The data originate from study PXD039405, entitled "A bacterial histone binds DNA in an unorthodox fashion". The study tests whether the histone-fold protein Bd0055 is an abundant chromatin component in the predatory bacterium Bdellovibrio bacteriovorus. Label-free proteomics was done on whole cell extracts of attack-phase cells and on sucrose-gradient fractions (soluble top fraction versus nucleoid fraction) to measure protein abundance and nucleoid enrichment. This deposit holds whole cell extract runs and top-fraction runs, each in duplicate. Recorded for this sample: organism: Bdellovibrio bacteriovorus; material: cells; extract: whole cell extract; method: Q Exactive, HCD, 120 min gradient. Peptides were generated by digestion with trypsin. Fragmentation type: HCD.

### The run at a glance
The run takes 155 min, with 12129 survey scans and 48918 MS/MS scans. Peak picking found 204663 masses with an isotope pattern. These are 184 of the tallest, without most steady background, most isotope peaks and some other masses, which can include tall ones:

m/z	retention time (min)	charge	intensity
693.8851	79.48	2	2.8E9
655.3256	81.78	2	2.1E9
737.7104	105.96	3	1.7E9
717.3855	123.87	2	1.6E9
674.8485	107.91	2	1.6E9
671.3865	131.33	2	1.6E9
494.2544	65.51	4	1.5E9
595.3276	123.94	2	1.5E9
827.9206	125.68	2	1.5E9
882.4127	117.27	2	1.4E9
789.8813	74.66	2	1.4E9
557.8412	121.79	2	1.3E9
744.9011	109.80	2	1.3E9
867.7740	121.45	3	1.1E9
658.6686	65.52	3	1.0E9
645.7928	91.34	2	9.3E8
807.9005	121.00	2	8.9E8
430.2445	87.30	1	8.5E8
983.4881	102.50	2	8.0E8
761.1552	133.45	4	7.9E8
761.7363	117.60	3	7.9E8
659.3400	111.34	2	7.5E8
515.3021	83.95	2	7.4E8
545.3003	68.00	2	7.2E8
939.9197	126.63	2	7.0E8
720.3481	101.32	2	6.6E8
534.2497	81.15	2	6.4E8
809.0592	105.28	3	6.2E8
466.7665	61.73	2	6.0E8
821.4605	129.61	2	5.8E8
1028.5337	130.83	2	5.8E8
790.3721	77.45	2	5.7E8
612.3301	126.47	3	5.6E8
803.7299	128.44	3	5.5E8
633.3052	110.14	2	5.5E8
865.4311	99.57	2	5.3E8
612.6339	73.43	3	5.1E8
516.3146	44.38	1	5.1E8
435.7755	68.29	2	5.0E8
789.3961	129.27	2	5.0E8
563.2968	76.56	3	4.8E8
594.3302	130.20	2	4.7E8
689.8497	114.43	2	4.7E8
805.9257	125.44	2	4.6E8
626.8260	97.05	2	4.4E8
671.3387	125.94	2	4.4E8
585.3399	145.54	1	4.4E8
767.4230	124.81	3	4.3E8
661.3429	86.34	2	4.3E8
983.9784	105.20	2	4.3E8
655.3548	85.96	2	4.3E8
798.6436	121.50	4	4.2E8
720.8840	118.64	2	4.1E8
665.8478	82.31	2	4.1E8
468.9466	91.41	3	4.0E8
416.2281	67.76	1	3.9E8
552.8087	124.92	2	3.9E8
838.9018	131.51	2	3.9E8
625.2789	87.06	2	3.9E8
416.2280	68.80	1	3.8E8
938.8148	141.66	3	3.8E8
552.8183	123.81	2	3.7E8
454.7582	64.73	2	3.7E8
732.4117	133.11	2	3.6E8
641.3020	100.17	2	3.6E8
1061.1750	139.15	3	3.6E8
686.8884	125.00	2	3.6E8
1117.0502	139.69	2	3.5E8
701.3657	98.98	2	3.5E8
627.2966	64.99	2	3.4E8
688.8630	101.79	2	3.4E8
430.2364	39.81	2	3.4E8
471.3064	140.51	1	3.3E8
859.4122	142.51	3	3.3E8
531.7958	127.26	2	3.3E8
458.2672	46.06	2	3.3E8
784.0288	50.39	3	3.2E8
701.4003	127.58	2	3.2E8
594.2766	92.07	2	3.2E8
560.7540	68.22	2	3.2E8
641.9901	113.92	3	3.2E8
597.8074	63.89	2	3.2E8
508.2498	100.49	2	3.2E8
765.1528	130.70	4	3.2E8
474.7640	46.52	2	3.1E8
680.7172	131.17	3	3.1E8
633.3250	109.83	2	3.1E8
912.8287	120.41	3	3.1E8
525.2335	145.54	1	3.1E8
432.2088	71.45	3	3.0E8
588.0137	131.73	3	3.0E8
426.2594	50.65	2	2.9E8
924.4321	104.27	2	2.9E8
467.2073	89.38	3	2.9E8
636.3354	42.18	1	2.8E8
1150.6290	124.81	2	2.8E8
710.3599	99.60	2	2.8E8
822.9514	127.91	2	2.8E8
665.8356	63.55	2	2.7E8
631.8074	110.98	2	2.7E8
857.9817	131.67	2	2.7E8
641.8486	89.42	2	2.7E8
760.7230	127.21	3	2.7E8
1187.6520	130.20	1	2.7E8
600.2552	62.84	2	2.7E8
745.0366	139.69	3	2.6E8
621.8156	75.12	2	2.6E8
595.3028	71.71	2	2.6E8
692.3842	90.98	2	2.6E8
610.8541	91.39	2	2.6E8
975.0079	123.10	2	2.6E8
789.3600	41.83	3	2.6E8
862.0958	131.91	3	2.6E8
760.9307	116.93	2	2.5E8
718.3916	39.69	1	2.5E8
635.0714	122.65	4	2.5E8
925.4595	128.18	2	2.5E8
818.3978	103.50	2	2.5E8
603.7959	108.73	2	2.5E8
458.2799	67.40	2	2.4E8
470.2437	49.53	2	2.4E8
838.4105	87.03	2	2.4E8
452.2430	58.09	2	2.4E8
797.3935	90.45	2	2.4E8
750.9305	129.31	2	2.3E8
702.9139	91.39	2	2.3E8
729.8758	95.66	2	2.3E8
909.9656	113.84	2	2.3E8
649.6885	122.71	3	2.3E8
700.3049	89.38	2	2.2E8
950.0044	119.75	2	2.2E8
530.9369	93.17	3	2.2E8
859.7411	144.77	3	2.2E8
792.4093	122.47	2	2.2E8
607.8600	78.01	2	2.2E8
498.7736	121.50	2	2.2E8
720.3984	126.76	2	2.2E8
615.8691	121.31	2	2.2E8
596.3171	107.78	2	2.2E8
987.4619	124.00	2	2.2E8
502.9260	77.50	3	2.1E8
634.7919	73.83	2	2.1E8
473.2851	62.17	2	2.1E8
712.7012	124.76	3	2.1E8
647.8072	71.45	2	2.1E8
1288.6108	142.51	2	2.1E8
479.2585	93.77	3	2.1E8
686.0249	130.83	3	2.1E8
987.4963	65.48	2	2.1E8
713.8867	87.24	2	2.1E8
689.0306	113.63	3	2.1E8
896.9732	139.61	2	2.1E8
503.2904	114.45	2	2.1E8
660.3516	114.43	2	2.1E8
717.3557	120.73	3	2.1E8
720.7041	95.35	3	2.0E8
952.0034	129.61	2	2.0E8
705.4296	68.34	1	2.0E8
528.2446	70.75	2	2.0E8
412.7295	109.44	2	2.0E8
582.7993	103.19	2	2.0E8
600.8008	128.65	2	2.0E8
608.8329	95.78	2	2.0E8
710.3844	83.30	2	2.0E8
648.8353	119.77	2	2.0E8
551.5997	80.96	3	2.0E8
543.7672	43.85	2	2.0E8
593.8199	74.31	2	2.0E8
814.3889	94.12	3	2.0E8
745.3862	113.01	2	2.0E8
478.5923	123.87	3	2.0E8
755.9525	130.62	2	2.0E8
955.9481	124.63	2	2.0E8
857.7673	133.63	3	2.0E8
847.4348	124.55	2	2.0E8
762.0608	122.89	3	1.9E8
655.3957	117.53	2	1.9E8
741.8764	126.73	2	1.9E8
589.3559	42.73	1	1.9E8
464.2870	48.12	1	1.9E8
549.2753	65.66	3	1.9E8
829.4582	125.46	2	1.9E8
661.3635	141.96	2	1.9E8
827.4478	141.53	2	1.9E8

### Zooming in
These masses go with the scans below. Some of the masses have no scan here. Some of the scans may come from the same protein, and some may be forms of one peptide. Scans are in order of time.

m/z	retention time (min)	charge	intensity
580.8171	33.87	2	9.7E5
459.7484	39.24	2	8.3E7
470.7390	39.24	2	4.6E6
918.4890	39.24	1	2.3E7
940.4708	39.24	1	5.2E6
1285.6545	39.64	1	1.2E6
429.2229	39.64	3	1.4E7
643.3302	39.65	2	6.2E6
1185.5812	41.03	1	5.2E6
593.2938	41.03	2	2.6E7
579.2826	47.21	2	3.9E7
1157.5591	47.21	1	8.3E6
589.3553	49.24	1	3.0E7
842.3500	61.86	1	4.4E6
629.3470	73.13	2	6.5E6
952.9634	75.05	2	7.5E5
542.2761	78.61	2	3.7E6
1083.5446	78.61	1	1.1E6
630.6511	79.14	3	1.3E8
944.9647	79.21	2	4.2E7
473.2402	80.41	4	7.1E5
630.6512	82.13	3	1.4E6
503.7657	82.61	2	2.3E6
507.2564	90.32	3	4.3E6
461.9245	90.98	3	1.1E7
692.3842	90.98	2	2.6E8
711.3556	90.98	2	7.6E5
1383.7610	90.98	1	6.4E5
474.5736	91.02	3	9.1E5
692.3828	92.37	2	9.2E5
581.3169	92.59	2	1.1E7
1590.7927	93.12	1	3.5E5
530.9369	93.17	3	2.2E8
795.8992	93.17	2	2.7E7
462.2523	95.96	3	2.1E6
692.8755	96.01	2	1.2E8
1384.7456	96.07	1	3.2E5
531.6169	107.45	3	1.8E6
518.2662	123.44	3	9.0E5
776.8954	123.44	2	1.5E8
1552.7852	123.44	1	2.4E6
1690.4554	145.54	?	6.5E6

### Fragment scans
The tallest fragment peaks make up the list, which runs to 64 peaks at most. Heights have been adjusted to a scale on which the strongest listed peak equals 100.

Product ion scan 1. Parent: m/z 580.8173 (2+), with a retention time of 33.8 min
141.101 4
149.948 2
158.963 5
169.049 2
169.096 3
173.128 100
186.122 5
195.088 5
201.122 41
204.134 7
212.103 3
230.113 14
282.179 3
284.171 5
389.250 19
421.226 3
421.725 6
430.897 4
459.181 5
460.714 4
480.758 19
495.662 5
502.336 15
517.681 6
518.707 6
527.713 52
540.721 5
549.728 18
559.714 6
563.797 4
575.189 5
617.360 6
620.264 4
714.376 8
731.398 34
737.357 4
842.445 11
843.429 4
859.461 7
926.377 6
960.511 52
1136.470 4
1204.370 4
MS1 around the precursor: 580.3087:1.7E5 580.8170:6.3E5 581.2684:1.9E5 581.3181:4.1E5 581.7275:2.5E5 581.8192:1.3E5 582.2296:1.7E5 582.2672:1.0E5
Marked peaks: {"y2": 204.134, "y3": 389.250, "y4": 502.336, "y5": 617.360, "y6": 731.398, "y7": 859.461, "y8": 960.511, "y8++": 480.758, "b2": 201.122, "y2-H2O": 186.122, "y6-NH3": 714.376, "y7-H2O++": 421.226, "y7-NH3++": 421.725, "a2": 173.128, "TQ-H2O internal": 212.103, "TQ internal": 230.113, "TQND internal": 459.181}
Sequences that fit: {"TVTQNDLK(cam)GK": 0.60, "TVTQNDLKGK(cam)": 0.15, "none of these": 0.25}
From: Alkyl hydroperoxide reductase C (ahpC, Q6MK92), if the peptide is right

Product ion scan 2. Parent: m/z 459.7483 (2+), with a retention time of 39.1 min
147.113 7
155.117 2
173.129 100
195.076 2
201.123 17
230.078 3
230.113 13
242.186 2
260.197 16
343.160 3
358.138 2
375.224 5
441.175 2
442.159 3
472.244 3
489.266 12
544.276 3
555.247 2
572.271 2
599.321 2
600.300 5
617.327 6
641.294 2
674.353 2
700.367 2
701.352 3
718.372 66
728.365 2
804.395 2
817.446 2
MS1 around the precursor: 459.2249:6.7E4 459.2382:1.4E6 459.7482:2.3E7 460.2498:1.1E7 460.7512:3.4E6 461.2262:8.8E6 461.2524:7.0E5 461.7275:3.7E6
Marked peaks: {"y1": 147.113, "y2": 260.197, "y3": 375.224, "y4": 489.266, "y5": 617.327, "y6": 718.372, "y7": 817.446, "b2": 201.123, "b5": 544.276, "y2-H2O": 242.186, "y4-NH3": 472.244, "y5-NH3": 600.300, "y6-H2O": 700.367, "y6-NH3": 701.352, "b6-H2O": 641.294, "a2": 173.129, "ND internal": 230.078, "TQ internal": 230.113, "NDL internal": 343.160, "QND internal": 358.138}
Sequences that fit: {"TVTQNDLK": 0.99}
From: Alkyl hydroperoxide reductase C (ahpC, Q6MK92)

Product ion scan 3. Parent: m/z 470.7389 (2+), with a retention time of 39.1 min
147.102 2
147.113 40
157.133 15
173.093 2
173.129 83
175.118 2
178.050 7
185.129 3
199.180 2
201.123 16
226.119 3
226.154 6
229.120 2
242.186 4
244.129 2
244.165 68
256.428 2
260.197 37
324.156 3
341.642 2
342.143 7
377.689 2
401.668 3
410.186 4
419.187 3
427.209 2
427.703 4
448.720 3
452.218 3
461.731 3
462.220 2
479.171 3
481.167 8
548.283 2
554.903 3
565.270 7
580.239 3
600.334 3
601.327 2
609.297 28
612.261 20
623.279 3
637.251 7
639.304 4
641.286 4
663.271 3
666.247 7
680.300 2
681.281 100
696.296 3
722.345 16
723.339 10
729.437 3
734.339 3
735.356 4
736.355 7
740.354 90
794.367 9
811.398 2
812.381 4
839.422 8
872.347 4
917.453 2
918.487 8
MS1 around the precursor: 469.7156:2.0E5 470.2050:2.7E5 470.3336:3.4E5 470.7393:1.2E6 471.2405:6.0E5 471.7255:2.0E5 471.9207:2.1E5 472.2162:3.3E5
Relative to scan 2, the neutral mass is about 21.98 Da heavier. Shared peaks include scan 2's b2, y1 and y2. Moved by the same mass: that scan's y5 to 639.304, y6 to 740.354, y7 to 839.422.
Marked peaks: {"y1": 147.113, "y2": 260.197, "y5": 639.304, "y6": 740.354, "y7": 839.422, "b2": 201.123, "b6": 681.281, "b7": 794.367, "y2-H2O": 242.186, "y6-H2O": 722.345, "b6-H2O": 663.271, "a2": 173.129, "p-H2O++": 461.731, "TQND(na) internal": 481.167}
Sequences that fit: {"TVTQNDLK and a sodium ion in place of a proton (+21.982 Da), position not fixed by the fragments": 0.90}
From: Alkyl hydroperoxide reductase C (ahpC, Q6MK92)

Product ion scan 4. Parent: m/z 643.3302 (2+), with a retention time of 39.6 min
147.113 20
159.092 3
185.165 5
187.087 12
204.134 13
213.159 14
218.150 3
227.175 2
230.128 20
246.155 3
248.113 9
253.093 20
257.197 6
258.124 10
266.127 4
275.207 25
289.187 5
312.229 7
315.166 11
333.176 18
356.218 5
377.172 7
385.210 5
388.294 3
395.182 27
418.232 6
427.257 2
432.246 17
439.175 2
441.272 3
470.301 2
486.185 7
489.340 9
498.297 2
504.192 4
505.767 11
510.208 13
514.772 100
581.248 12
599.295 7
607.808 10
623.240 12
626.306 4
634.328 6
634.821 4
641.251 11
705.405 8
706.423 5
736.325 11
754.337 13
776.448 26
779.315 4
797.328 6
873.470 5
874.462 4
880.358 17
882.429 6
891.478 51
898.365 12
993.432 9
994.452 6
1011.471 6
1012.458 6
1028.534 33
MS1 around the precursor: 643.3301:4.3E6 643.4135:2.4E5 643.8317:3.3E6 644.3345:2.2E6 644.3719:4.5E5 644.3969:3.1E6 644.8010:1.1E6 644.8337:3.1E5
Marked peaks: {"y1": 147.113, "y2": 275.207, "y3": 388.294, "y4": 489.340, "y6": 705.405, "y7": 776.448, "y8": 891.478, "y9": 1028.534, "y9++": 514.772, "y10++": 607.808, "b2": 258.124, "b3": 395.182, "b4": 510.208, "b5": 581.248, "b7": 797.328, "b8": 898.365, "y2-H2O": 257.197, "y8-H2O": 873.470, "y8-NH3": 874.462, "y9-H2O++": 505.767, "y10-NH3++": 599.295, "b3-H2O": 377.172, "b7-H2O": 779.315, "b8-H2O": 880.358, "b9-H2O": 993.432, "a2": 230.128, "p-H2O++": 634.328, "p-NH3++": 634.821, "HD internal": 253.093, "WHD internal": 439.175, "Imm-W": 159.092}
Sequences that fit: {"AWHDASETIKK": 0.99}
From: Alkyl hydroperoxide reductase C (ahpC, Q6MK92)

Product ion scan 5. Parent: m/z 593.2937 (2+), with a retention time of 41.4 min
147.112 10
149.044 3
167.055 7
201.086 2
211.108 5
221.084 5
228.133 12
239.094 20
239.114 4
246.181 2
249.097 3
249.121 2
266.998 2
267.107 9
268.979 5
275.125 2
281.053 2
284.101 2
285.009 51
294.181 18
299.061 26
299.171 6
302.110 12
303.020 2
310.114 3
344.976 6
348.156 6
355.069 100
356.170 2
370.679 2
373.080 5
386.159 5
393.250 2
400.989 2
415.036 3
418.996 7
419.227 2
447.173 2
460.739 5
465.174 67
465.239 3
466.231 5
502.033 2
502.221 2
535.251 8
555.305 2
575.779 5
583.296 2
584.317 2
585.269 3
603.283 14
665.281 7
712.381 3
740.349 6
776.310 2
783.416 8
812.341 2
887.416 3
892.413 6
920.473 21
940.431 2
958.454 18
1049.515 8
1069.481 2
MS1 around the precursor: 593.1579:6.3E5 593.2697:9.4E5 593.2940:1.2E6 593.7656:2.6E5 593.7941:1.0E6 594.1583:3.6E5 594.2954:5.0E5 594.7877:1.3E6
Marked peaks: {"y1": 147.112, "y2": 294.181, "y4": 466.231, "y5": 603.283, "y6": 740.349, "y6++": 370.679, "y7": 887.416, "y8": 958.454, "b2": 228.133, "b3": 299.171, "b5": 583.296, "b8": 892.413, "y5-H2O": 585.269, "y8-H2O": 940.431, "y9-NH3": 1069.481, "y9-NH3++": 535.251, "b2-NH3": 211.108, "a5": 555.305, "HGD internal": 310.114, "AFH internal": 356.170, "HHGD internal": 447.173}
Sequences that fit: {"VQAFHHGDFK": 0.99}
From: Alkyl hydroperoxide reductase C (ahpC, Q6MK92)

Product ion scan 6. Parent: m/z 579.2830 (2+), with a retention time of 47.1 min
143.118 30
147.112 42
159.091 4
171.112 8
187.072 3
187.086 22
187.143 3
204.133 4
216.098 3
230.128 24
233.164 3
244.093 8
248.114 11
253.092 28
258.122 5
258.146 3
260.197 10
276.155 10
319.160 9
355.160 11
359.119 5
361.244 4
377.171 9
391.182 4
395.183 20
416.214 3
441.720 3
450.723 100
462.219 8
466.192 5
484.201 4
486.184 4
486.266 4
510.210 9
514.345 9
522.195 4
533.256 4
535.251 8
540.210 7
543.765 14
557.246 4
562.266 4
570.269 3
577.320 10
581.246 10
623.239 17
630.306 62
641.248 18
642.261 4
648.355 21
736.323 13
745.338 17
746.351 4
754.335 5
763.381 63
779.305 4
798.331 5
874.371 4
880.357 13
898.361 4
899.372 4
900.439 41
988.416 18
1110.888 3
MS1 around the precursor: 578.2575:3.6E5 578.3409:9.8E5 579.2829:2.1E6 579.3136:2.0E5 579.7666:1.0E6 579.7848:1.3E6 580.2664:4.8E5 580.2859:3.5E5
Relative to scan 4, this peptide measures about 128.09 Da lighter. Recurring here: that scan's b2, b3, b4, b5, b8 and y1. Shifted by that mass: scan 4's y3 to 260.197 (y2 here), y4 to 361.244 (y3 here), y6 to 577.320 (y5 here), y7 to 648.355 (y6 here), y8 to 763.381 (y7 here).
Marked peaks: {"y1": 147.112, "y2": 260.197, "y3": 361.244, "y5": 577.320, "y6": 648.355, "y7": 763.381, "y8": 900.439, "y8++": 450.723, "y9++": 543.765, "b2": 258.122, "b3": 395.183, "b4": 510.210, "b5": 581.246, "b8": 898.361, "y7-NH3": 746.351, "y8-H2O++": 441.720, "y9-NH3++": 535.251, "b3-H2O": 377.171, "b7-H2O": 779.305, "b8-H2O": 880.357, "a2": 230.128, "p-H2O++": 570.269, "DA internal": 187.072, "HD internal": 253.092, "Imm-W": 159.091}
Sequences that fit: {"AWHDASETIK": 0.99}
From: Alkyl hydroperoxide reductase C (ahpC, Q6MK92)

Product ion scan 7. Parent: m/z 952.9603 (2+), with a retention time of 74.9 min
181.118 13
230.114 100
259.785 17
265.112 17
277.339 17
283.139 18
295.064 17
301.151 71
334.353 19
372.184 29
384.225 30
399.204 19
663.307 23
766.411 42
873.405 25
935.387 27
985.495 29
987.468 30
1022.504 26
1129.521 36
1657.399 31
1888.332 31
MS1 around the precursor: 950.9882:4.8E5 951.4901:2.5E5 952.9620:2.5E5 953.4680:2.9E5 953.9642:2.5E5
Marked peaks: {"y8": 873.405, "y9": 987.468, "y11": 1129.521, "b2": 230.114, "b3": 301.151, "b4": 372.184, "b6": 663.307, "b3-H2O": 283.139}
Sequences that fit: {"TQAAQYIAANP(ox)GEVC(cam)PAK": 0.35, "none of these": 0.65}
From: Alkyl hydroperoxide reductase C (ahpC, Q6MK92), if the peptide is right

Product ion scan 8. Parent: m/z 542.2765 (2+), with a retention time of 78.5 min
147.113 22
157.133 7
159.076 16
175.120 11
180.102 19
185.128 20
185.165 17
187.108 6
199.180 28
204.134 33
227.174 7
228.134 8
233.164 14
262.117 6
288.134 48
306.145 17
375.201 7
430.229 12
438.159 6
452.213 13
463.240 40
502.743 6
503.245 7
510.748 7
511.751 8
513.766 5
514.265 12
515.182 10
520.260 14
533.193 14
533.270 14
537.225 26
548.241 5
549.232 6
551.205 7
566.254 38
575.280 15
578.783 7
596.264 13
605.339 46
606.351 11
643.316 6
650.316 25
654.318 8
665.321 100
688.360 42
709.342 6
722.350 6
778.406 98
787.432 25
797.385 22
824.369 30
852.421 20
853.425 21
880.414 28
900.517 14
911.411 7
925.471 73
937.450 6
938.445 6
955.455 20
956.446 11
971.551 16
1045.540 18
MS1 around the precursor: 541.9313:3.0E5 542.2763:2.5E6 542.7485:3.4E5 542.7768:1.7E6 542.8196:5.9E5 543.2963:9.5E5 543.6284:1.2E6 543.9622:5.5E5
Marked peaks: {"y1": 147.113, "y2": 204.134, "y4": 452.213, "y5": 566.254, "y6": 665.321, "y7": 778.406, "y8": 925.471, "y8++": 463.240, "y9++": 513.766, "b2": 159.076, "b3": 306.145, "b8": 880.414, "y2-NH3": 187.108, "y5-H2O": 548.241, "y5-NH3": 549.232, "b3-H2O": 288.134, "a8": 852.421, "p-H2O++": 533.270, "a8 13C": 853.425}
Sequences that fit: {"GTFLVNPEGK + a sodium ion in place of a proton (+21.982 Da) (site open)": 0.90}
From: Alkyl hydroperoxide reductase C (ahpC, Q6MK92)

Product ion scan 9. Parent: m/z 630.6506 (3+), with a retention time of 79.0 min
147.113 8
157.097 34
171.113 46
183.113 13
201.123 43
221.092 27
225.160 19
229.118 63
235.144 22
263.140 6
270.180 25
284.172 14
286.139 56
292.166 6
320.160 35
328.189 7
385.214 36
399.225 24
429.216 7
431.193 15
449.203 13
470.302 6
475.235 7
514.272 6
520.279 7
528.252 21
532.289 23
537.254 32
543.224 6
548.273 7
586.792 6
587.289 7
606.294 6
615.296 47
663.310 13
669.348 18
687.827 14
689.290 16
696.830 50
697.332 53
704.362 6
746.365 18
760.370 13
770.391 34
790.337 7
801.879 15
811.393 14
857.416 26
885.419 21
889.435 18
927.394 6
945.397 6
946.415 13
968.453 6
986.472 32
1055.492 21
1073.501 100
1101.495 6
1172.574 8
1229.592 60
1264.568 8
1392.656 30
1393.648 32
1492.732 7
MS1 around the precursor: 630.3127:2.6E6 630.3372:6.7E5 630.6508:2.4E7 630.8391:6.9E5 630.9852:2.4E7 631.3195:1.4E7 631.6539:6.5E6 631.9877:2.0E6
Marked peaks: {"y1": 147.113, "y2": 284.172, "y3": 385.214, "y4": 532.289, "y5": 669.348, "y6": 770.391, "y7": 885.419, "y8": 986.472, "y9": 1073.501, "y9++": 537.254, "y10": 1172.574, "y10++": 586.792, "y11": 1229.592, "y11++": 615.296, "y12": 1392.656, "y12++": 696.830, "y13++": 746.365, "b2": 171.113, "b3": 270.180, "b4": 399.225, "y4-H2O": 514.272, "y8-H2O": 968.453, "y9-H2O": 1055.492, "y9-H2O++": 528.252, "y11-H2O++": 606.294, "y12-H2O++": 687.827, "y14-H2O++": 801.879, "GV internal": 157.097, "VE-CO internal": 201.123, "YG internal": 221.092, "VE internal": 229.118, "VY-CO internal": 235.144, "VY internal": 263.140, "GVE internal": 286.139, "VYG internal": 320.160, "VEV internal": 328.189, "EVYG internal": 449.203, "y10++ 13C": 587.289, "y12++ 13C": 697.332, "y12 13C": 1393.648}
Sequences that fit: {"IGVEVYGVSTDTHFTHK": 0.50, "LGVEVYGVSTDTHFTHK": 0.50}
From: Alkyl hydroperoxide reductase C (ahpC, Q6MK92)

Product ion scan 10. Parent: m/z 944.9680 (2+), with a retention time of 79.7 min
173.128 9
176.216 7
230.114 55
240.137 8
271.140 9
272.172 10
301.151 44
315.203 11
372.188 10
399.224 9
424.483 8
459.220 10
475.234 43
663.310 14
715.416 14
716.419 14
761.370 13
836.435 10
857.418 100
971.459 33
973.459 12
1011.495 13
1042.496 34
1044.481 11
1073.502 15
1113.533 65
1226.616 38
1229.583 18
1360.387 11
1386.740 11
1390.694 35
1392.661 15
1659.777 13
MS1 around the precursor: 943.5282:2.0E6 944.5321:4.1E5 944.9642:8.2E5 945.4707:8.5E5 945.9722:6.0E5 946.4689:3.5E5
Marked peaks: {"y3": 315.203, "y4": 475.234, "y8": 857.418, "y9": 971.459, "y10": 1042.496, "y11": 1113.533, "y12": 1226.616, "b2": 230.114, "b3": 301.151, "b4": 372.188, "b6": 663.310, "QAA internal": 271.140}
Sequences that fit: {"TQAAQYIAANPGEVC(cam)PAK": 0.99}
From: Alkyl hydroperoxide reductase C (ahpC, Q6MK92)

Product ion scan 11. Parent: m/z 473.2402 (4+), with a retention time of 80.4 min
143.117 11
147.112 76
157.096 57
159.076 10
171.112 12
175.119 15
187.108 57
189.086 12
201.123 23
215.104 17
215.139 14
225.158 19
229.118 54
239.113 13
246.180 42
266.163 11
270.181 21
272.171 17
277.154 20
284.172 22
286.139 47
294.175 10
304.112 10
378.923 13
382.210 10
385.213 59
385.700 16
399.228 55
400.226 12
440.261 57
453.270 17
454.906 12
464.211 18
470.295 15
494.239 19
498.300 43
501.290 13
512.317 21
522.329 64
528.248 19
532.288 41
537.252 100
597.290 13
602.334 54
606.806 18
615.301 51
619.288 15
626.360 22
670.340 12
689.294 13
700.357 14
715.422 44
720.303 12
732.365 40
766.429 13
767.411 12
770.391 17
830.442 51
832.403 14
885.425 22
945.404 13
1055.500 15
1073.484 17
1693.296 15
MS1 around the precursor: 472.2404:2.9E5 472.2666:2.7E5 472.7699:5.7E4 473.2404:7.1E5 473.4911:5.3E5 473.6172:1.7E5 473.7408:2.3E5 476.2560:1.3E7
Marked peaks: {"y1": 147.112, "y2": 284.172, "y3": 385.213, "y4": 532.288, "y6": 770.391, "y6++": 385.700, "y7": 885.425, "y9": 1073.484, "y9++": 537.252, "y11++": 615.301, "b2": 171.112, "b3": 270.181, "b4": 399.228, "b5": 498.300, "y2-H2O": 266.163, "y9-H2O": 1055.500, "y9-H2O++": 528.248, "b7-H2O": 700.357, "a2": 143.117, "a5": 470.295, "GVE internal": 286.139, "STD internal": 304.112}
Sequences that fit: {"IGVEVYGVSTDTHFTHK": 0.50, "LGVEVYGVSTDTHFTHK": 0.50}
From: Alkyl hydroperoxide reductase C (ahpC, Q6MK92)

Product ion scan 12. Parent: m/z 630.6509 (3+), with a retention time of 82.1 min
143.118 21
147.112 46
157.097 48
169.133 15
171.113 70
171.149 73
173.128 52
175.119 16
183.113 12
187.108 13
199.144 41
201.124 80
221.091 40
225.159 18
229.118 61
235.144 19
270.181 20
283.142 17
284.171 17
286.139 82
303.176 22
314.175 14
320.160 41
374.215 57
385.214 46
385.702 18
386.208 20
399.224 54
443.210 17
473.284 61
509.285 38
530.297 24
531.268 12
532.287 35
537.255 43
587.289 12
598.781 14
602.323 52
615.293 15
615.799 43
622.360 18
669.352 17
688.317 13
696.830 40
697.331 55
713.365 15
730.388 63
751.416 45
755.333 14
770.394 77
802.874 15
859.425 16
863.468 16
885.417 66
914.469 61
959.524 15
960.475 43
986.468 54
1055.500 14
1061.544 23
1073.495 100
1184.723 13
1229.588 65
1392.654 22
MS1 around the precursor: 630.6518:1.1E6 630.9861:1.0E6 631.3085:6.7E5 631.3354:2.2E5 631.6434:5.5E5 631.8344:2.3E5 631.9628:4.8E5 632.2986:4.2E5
Marked peaks: {"y1": 147.112, "y2": 284.171, "y3": 385.214, "y4": 532.287, "y5": 669.352, "y6": 770.394, "y6++": 385.702, "y7": 885.417, "y7++": 443.210, "y8": 986.468, "y9": 1073.495, "y9++": 537.255, "y11": 1229.588, "y11++": 615.293, "y12": 1392.654, "y12++": 696.830, "b2": 171.113, "b3": 270.181, "b4": 399.224, "y9-H2O": 1055.500, "y12-NH3++": 688.317, "a2": 143.118, "GVE internal": 286.139, "VYG internal": 320.160, "y12++ 13C": 697.331}
Sequences that fit: {"IGVEVYGVSTDTHFTHK": 0.50, "LGVEVYGVSTDTHFTHK": 0.50}
From: Alkyl hydroperoxide reductase C (ahpC, Q6MK92)

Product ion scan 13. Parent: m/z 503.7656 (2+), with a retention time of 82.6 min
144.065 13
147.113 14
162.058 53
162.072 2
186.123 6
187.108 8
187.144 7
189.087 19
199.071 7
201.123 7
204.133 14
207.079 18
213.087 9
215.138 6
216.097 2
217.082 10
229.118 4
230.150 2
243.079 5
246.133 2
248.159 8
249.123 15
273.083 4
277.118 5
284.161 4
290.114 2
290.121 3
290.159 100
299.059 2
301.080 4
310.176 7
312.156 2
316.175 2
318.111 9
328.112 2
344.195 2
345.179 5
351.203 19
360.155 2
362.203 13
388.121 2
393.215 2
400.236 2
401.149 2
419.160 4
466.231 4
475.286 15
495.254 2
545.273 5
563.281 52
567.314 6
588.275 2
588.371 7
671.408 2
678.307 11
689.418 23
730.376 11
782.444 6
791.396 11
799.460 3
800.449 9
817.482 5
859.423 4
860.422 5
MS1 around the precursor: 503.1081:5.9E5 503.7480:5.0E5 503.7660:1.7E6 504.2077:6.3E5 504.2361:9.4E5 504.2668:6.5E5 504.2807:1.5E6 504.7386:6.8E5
Marked peaks: {"y1": 147.113, "y2": 248.159, "y3": 362.203, "y4": 475.286, "y5": 588.371, "y6": 689.418, "y7": 817.482, "b2": 318.111, "b3": 419.160, "b7": 860.422, "y2-H2O": 230.150, "y3-H2O": 344.195, "y3-NH3": 345.179, "y6-H2O": 671.408, "y7-H2O": 799.460, "y7-NH3": 800.449, "y7-H2O++": 400.236, "b3-H2O": 401.149, "a1": 162.058, "a2": 290.114, "p-NH3++": 495.254}
Sequences that fit: {"(ac)-M(ox)QTIINTK": 0.99}
From: Alkyl hydroperoxide reductase C (ahpC, Q6MK92)

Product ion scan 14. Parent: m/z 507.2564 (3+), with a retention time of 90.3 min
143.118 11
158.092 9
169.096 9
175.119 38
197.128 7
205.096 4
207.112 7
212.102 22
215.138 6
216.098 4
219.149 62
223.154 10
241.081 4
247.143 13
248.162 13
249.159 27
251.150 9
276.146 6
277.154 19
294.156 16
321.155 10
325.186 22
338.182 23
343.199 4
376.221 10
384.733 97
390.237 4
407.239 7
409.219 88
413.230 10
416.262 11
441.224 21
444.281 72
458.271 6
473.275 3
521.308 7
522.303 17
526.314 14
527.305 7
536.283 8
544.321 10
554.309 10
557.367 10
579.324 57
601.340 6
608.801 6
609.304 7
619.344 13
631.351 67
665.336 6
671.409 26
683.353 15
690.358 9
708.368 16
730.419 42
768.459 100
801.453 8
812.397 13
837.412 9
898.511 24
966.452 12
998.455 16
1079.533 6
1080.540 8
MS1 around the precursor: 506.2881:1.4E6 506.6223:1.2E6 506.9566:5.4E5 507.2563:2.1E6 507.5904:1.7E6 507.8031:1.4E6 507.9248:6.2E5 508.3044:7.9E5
Marked peaks: {"y1": 175.119, "y2": 338.182, "y3": 409.219, "y4": 522.303, "y5": 579.324, "y6": 708.368, "y7": 837.412, "y8": 966.452, "y9": 1079.533, "y10++": 608.801, "b2": 205.096, "b4": 441.224, "b5": 554.309, "b6": 683.353, "b7": 812.397, "b9": 998.455, "y1-NH3": 158.092, "y2-NH3": 321.155, "y6-H2O": 690.358, "b6-H2O": 665.336, "a4": 413.230, "a5": 526.314, "GVH internal": 294.156, "GVHI internal": 407.239, "y10++ 13C": 609.304, "y9 13C": 1080.540}
Sequences that fit: {"FGVHIEEEGLAYR": 0.99}
From: Alkyl hydroperoxide reductase C (ahpC, Q6MK92)

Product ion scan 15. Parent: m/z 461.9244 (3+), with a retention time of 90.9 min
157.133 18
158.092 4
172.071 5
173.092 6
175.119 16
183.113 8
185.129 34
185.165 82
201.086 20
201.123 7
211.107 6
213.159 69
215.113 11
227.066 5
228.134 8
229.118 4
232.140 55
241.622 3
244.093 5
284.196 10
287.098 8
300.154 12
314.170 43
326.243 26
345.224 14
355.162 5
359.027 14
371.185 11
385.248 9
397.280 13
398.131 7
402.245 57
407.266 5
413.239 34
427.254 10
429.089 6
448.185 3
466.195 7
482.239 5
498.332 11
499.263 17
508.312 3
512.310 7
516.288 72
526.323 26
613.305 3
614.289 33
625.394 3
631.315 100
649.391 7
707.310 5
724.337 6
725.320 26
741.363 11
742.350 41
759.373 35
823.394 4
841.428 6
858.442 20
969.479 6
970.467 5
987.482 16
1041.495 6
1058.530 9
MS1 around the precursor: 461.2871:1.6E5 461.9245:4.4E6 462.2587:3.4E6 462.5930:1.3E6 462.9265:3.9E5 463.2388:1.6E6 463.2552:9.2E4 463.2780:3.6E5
Marked peaks: {"y1": 175.119, "y2": 232.140, "y3": 345.224, "y4": 402.245, "y5": 516.288, "y6": 631.315, "y7": 759.373, "y8": 858.442, "y9": 987.482, "y10": 1058.530, "b2": 213.159, "b3": 326.243, "b4": 397.280, "b5": 526.323, "b6": 625.394, "y1-NH3": 158.092, "y2-NH3": 215.113, "y5-NH3": 499.263, "y6-H2O": 613.305, "y6-NH3": 614.289, "y7-H2O": 741.363, "y7-NH3": 742.350, "y7-H2O++": 371.185, "y9-H2O": 969.479, "y10-NH3": 1041.495, "b5-H2O": 508.312, "a2": 185.165, "LA-CO internal": 157.133, "NG internal": 172.071, "AE-CO internal": 173.092, "LA internal": 185.129, "AE internal": 201.086, "EV-CO internal": 201.123, "EV-H2O internal": 211.107, "VQ internal": 228.134, "EV internal": 229.118, "QD internal": 244.093, "VLA internal": 284.196, "DNG internal": 287.098, "AEV internal": 300.154, "LAE internal": 314.170, "VLAE internal": 413.239}
Sequences that fit: {"IVLAEVQDNGIGR": 0.99}
From: Alkyl hydroperoxide reductase C (ahpC, Q6MK92)

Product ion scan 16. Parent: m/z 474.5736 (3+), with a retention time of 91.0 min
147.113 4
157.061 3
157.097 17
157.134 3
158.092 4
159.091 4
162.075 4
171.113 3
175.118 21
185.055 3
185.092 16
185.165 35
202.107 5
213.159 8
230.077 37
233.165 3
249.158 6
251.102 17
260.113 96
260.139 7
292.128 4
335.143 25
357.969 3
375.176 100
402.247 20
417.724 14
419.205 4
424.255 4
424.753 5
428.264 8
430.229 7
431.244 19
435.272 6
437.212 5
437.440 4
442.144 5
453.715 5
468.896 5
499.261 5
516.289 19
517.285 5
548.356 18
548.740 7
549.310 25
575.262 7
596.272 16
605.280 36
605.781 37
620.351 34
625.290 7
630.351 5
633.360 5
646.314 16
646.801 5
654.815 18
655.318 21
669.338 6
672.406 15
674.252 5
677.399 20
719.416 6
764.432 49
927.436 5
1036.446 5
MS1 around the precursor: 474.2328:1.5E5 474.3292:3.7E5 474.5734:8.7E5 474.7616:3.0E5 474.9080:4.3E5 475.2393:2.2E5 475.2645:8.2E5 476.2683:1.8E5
Compared with scan 15, this peptide measures about 37.95 Da heavier. Recurring here: scan 15's b2, y1, y4 and y5.
Marked peaks: {"y1": 175.118, "y4": 402.247, "y5": 516.289, "y10++": 548.740, "y11++": 605.280, "y12++": 654.815, "b2": 213.159, "y1-NH3": 158.092, "y5-NH3": 499.261, "y11-H2O++": 596.272, "a2": 185.165, "p-NH3+++": 468.896, "y11++ 13C": 605.781, "y12++ 13C": 655.318}
Sequences that fit: {"IVLAEVQDNGIGR plus a calcium ion in place of two protons (+37.947 Da), site not determined": 0.90}
From: Alkyl hydroperoxide reductase C (ahpC, Q6MK92)

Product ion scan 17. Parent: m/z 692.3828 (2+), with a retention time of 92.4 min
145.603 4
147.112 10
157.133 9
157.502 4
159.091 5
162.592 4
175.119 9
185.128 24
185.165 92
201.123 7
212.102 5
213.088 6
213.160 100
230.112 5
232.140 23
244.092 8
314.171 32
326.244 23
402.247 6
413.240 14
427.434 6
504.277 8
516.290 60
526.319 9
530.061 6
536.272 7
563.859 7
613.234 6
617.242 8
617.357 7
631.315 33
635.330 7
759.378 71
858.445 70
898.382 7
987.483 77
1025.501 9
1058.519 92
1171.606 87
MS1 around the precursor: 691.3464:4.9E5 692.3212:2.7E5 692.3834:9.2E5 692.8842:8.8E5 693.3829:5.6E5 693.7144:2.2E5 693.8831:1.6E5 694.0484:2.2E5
Same neutral mass as scan 15, in a different charge state, but 2 min later. The peaks in common include scan 15's y2, y4, y5, y6, y7, y8, y9 and y10.
Marked peaks: {"y1": 175.119, "y2": 232.140, "y4": 402.247, "y5": 516.290, "y6": 631.315, "y7": 759.378, "y8": 858.445, "y9": 987.483, "y10": 1058.519, "y11": 1171.606, "b2": 213.160, "b3": 326.244, "b5": 526.319, "a2": 185.165, "LA-CO internal": 157.133, "LA internal": 185.128, "QD internal": 244.092, "LAE internal": 314.171, "VLAE internal": 413.240}
Sequences that fit: {"IVLAEVQDNGIGR": 0.99}
From: Alkyl hydroperoxide reductase C (ahpC, Q6MK92)

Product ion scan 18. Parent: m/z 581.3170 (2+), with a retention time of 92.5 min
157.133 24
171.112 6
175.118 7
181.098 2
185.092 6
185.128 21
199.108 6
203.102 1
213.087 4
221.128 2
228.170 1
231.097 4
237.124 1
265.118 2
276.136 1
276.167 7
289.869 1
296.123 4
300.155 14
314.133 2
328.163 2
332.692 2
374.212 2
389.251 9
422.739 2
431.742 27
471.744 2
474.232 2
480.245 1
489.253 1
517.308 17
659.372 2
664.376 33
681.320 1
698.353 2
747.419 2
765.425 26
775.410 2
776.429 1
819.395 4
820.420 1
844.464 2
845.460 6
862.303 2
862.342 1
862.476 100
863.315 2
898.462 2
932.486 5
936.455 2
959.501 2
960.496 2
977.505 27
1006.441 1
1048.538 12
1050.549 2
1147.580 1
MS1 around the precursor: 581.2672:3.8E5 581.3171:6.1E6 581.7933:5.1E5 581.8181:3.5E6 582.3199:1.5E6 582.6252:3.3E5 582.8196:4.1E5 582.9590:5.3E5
Marked peaks: {"y1": 175.118, "y2": 276.167, "y3": 389.251, "y4": 517.308, "y5": 664.376, "y5++": 332.692, "y6": 765.425, "y7": 862.476, "y7++": 431.742, "y8": 977.505, "y8++": 489.253, "y9": 1048.538, "b2": 185.128, "b3": 300.155, "y6-H2O": 747.419, "y6-H2O++": 374.212, "y7-H2O": 844.464, "y7-H2O++": 422.739, "y8-H2O": 959.501, "b5-H2O": 480.245, "a2": 157.133, "PT-CO internal": 171.112, "PT-H2O internal": 181.098, "DP-CO internal": 185.092, "PT internal": 199.108, "DP internal": 213.087, "FQ internal": 276.136, "DPT-H2O internal": 296.123, "DPT internal": 314.133, "PTFQ internal": 474.232, "y8-H2O 13C": 960.496}
Sequences that fit: {"LADPTFQLTR": 0.99}
From: Alkyl hydroperoxide reductase C (ahpC, Q6MK92)

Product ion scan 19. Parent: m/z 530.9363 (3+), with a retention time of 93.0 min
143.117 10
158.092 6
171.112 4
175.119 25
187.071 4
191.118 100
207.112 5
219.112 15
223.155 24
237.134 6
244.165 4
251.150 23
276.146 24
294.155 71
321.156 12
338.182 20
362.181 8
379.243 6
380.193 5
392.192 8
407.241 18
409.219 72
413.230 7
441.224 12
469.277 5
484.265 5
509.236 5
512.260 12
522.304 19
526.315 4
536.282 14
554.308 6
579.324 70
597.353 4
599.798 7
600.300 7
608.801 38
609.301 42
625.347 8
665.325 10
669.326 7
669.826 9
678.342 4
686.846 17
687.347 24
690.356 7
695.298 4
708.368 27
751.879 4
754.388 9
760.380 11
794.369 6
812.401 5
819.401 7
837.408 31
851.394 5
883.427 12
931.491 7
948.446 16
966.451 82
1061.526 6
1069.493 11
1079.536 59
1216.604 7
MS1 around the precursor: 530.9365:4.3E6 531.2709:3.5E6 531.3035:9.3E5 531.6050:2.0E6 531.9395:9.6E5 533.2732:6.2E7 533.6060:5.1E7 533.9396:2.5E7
Compared with scan 14, this peptide measures about 71.04 Da heavier. Recurring here: scan 14's y3, y4, y5, y6, y7, y8, y9 and y10++. Moved by the same mass: that scan's b4 to 512.260 (b5 here), b5 to 625.347 (b6 here), b6 to 754.388 (b7 here), b7 to 883.427 (b8 here), b9 to 1069.493 (b10 here).
Marked peaks: {"y1": 175.119, "y2": 338.182, "y3": 409.219, "y4": 522.304, "y5": 579.324, "y6": 708.368, "y7": 837.408, "y8": 966.451, "y9": 1079.536, "y10": 1216.604, "y10++": 608.801, "y12++": 686.846, "y13++": 760.380, "b2": 219.112, "b5": 512.260, "b6": 625.347, "b7": 754.388, "b8": 883.427, "b10": 1069.493, "y1-NH3": 158.092, "y2-NH3": 321.156, "y3-NH3": 392.192, "y6-H2O": 690.356, "y7-H2O": 819.401, "y8-H2O": 948.446, "y9-H2O": 1061.526, "y10-H2O++": 599.798, "a2": 191.118, "a5": 484.265, "a6": 597.353, "GL-CO internal": 143.117, "GL internal": 171.112, "EG internal": 187.071, "HI-CO internal": 223.155, "VH internal": 237.134, "HI internal": 251.150, "GVH internal": 294.155, "HIE-H2O internal": 362.181, "HIE internal": 380.193, "GVHI internal": 407.241, "FGVH internal": 441.224, "HIEE internal": 509.236, "y10-H2O++ 13C": 600.300, "y10++ 13C": 609.301, "y12++ 13C": 687.347}
Sequences that fit: {"AFGVHIEEEGLAYR": 0.99}
From: Alkyl hydroperoxide reductase C (ahpC, Q6MK92)

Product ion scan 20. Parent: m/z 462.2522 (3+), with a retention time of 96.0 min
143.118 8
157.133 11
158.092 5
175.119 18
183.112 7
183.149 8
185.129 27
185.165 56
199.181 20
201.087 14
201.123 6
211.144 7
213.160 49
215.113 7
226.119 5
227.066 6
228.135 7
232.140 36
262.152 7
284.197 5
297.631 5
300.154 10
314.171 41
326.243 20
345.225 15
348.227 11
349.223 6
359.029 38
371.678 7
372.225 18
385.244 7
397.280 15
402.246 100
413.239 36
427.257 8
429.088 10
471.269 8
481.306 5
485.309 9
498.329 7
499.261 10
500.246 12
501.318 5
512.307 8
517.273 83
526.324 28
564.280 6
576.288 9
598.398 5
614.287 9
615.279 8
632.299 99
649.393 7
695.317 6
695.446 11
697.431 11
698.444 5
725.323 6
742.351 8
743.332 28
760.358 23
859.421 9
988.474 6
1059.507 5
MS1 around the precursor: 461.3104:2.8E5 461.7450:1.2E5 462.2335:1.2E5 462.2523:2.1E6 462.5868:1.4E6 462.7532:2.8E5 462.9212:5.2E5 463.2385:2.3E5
Against scan 15, the neutral mass is about 0.98 Da heavier. Shared peaks include that scan's b2, b3, b4, b5, y1, y2, y3 and y4. Shifted by that mass: that scan's y5 to 517.273, y6 to 632.299, y7 to 760.358, y8 to 859.421, y9 to 988.474.
Marked peaks: {"y1": 175.119, "y2": 232.140, "y3": 345.225, "y4": 402.246, "y5": 517.273, "y6": 632.299, "y7": 760.358, "y8": 859.421, "y9": 988.474, "y10": 1059.507, "b2": 213.160, "b3": 326.243, "b4": 397.280, "b5": 526.324, "y1-NH3": 158.092, "y2-NH3": 215.113, "y5-NH3": 500.246, "y6-H2O": 614.287, "y7-H2O": 742.351, "y7-NH3": 743.332, "y7-H2O++": 371.678, "a2": 185.165, "a5": 498.329, "LA-CO internal": 157.133, "LA internal": 185.129, "AE internal": 201.087, "VQ internal": 228.135, "VLA internal": 284.197, "AEV internal": 300.154, "LAE internal": 314.171, "VLAE internal": 413.239}
Sequences that fit: {"IVLAEVQDN(deam)GIGR": 0.99}
From: Alkyl hydroperoxide reductase C (ahpC, Q6MK92)

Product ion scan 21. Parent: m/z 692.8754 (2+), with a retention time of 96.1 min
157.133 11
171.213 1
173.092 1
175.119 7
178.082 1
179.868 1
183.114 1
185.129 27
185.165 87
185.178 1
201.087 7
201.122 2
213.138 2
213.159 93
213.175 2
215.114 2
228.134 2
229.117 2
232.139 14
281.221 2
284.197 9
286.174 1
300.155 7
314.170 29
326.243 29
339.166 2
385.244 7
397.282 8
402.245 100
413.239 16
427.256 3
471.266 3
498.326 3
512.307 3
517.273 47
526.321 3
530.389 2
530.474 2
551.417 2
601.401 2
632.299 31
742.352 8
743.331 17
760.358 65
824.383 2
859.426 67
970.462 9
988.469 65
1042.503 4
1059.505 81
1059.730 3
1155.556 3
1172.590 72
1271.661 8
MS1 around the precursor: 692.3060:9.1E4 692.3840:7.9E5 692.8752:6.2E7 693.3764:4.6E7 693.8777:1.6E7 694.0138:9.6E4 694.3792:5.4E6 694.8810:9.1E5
The same neutral mass as scan 20, at another charge and at about the same time. The peaks in common include scan 20's y2, y4, y5, y6, y7, y8, y9 and y10.
Marked peaks: {"y1": 175.119, "y2": 232.139, "y4": 402.245, "y5": 517.273, "y6": 632.299, "y7": 760.358, "y8": 859.426, "y9": 988.469, "y10": 1059.505, "y11": 1172.590, "y12": 1271.661, "b2": 213.159, "b3": 326.243, "b4": 397.282, "b5": 526.321, "y2-NH3": 215.114, "y7-H2O": 742.352, "y7-NH3": 743.331, "y9-H2O": 970.462, "y11-NH3": 1155.556, "a2": 185.165, "a5": 498.326, "LA-CO internal": 157.133, "AE-CO internal": 173.092, "LA internal": 185.129, "AE internal": 201.087, "EV-CO internal": 201.122, "VQ internal": 228.134, "EV internal": 229.117, "VLA internal": 284.197, "AEV internal": 300.155, "LAE internal": 314.170, "VLAE internal": 413.239}
Sequences that fit: {"IVLAEVQDN(deam)GIGR": 0.99}
From: Alkyl hydroperoxide reductase C (ahpC, Q6MK92)

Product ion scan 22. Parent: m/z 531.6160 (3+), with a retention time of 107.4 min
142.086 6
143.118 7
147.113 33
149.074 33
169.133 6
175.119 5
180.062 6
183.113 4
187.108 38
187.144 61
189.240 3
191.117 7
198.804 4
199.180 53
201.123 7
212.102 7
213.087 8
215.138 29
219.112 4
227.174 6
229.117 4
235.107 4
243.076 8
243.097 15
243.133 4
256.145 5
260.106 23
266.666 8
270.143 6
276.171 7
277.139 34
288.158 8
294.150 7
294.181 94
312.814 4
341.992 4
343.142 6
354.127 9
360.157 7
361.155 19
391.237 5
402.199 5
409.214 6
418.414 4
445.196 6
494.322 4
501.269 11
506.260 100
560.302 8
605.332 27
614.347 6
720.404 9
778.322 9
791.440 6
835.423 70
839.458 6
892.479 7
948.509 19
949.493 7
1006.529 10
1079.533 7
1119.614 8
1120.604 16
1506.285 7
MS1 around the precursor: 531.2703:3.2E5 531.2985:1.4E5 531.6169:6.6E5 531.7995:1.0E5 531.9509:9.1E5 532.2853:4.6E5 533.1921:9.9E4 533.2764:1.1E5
Marked peaks: {"y1": 147.113, "y2": 294.181, "y3": 409.214, "y4": 506.260, "y5": 605.332, "y6": 791.440, "y7": 892.479, "y8": 1006.529, "y9": 1119.614, "y9++": 560.302, "b2": 260.106, "b3": 361.155, "y2-H2O": 276.171, "b2-NH3": 243.076, "b3-H2O": 343.142, "PDF internal": 360.157, "NTK(cm) internal": 402.199, "NTK(cm)V internal": 501.269}
Sequences that fit: {"MQTIINTK(cm)VPDFK": 0.75, "none of these": 0.25}
From: Alkyl hydroperoxide reductase C (ahpC, Q6MK92), if the peptide is right

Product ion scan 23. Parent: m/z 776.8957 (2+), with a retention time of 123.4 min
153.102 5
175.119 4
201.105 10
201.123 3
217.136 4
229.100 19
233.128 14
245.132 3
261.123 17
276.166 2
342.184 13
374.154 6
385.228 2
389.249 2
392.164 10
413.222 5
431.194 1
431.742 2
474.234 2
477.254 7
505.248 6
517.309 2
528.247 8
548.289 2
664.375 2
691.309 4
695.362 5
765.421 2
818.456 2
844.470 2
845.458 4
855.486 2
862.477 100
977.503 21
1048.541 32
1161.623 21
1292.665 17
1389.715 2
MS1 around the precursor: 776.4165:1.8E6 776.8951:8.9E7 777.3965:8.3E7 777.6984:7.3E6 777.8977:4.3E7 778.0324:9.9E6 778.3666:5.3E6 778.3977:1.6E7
Compared with scan 18, the neutral mass is about 391.16 Da heavier. The peaks in common include scan 18's y3, y4, y5, y6, y7, y7++, y8 and y9. Shifted by that mass: that scan's b3 to 691.309 (b6 here).
Marked peaks: {"y1": 175.119, "y2": 276.166, "y3": 389.249, "y4": 517.309, "y5": 664.375, "y6": 765.421, "y7": 862.477, "y7++": 431.742, "y8": 977.503, "y9": 1048.541, "y10": 1161.623, "y11": 1292.665, "y12": 1389.715, "y12++": 695.362, "b2": 261.123, "b3": 392.164, "b4": 505.248, "b6": 691.309, "y7-H2O": 844.470, "b3-H2O": 374.154, "a2": 233.128, "a4": 477.254, "PM-CO internal": 201.105, "ML-CO internal": 217.136, "PM internal": 229.100, "ML internal": 245.132, "PML internal": 342.184, "PMLA internal": 413.222, "MLAD internal": 431.194, "PTFQ internal": 474.234, "PMLAD internal": 528.247}
Sequences that fit: {"YPMLADPTFQLTR": 0.99}
From: Alkyl hydroperoxide reductase C (ahpC, Q6MK92)

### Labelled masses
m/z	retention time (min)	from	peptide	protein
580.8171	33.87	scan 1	TVTQNDLK(cam)GK (uncertain)	ahpC, if the peptide is right
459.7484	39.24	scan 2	TVTQNDLK	ahpC
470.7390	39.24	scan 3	TVTQNDLK with a sodium ion in place of a proton (+21.982 Da); the site is not settled	ahpC
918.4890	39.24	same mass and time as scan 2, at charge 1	TVTQNDLK	ahpC
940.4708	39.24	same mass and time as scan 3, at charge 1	TVTQNDLK and a sodium ion in place of a proton (+21.982 Da), position not fixed by the fragments	ahpC
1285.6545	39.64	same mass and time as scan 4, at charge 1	AWHDASETIKK	ahpC
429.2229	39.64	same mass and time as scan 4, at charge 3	AWHDASETIKK	ahpC
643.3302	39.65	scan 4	AWHDASETIKK	ahpC
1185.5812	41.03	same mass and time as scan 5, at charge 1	VQAFHHGDFK	ahpC
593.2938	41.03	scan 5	VQAFHHGDFK	ahpC
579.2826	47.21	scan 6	AWHDASETIK	ahpC
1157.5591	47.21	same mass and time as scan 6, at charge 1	AWHDASETIK	ahpC
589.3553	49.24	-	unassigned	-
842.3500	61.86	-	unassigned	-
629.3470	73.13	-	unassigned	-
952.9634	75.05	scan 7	TQAAQYIAANP(ox)GEVC(cam)PAK (only a guess)	ahpC, if the peptide is right
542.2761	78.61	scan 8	GTFLVNPEGK with a sodium ion in place of a proton (+21.982 Da); the site is not settled	ahpC
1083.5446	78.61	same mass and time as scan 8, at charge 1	GTFLVNPEGK with a sodium ion in place of a proton (+21.982 Da); the site is not settled	ahpC
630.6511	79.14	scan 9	IGVEVYGVSTDTHFTHK (I or L uncertain)	ahpC
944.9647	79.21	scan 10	TQAAQYIAANPGEVC(cam)PAK	ahpC
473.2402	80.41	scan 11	IGVEVYGVSTDTHFTHK (I or L uncertain)	ahpC
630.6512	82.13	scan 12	IGVEVYGVSTDTHFTHK (I or L uncertain)	ahpC
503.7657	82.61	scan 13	(ac)-M(ox)QTIINTK	ahpC
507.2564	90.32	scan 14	FGVHIEEEGLAYR	ahpC
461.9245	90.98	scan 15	IVLAEVQDNGIGR	ahpC
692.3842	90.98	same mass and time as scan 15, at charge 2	IVLAEVQDNGIGR	ahpC
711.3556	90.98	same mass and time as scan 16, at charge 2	IVLAEVQDNGIGR and a calcium ion in place of two protons (+37.947 Da), position not fixed by the fragments	ahpC
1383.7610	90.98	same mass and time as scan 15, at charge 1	IVLAEVQDNGIGR	ahpC
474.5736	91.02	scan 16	IVLAEVQDNGIGR + a calcium ion in place of two protons (+37.947 Da) (site open)	ahpC
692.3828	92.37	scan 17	IVLAEVQDNGIGR	ahpC
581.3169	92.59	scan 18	LADPTFQLTR	ahpC
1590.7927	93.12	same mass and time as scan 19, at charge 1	AFGVHIEEEGLAYR	ahpC
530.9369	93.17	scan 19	AFGVHIEEEGLAYR	ahpC
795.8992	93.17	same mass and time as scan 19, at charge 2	AFGVHIEEEGLAYR	ahpC
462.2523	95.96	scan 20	IVLAEVQDN(deam)GIGR	ahpC
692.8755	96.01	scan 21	IVLAEVQDN(deam)GIGR	ahpC
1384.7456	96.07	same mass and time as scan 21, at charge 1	IVLAEVQDN(deam)GIGR	ahpC
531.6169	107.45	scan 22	MQTIINTK(cm)VPDFK (uncertain)	ahpC, if the peptide is right
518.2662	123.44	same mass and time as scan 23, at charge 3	YPMLADPTFQLTR	ahpC
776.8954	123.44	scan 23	YPMLADPTFQLTR	ahpC
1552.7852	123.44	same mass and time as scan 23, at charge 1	YPMLADPTFQLTR	ahpC
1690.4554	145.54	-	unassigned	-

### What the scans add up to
- Scans 2, 3, 4, 5, 6, 8, 9, 10, 11, 12, 13, 14, 15, 16, 17, 18, 19, 20, 21 and 23: 13 peptides of Alkyl hydroperoxide reductase C (ahpC, Q6MK92). These scans cover residues 1-8, 14-31, 65-92, 95-144 and 153-170 of its 188 residues. Scans 1, 7 and 22 may belong here too.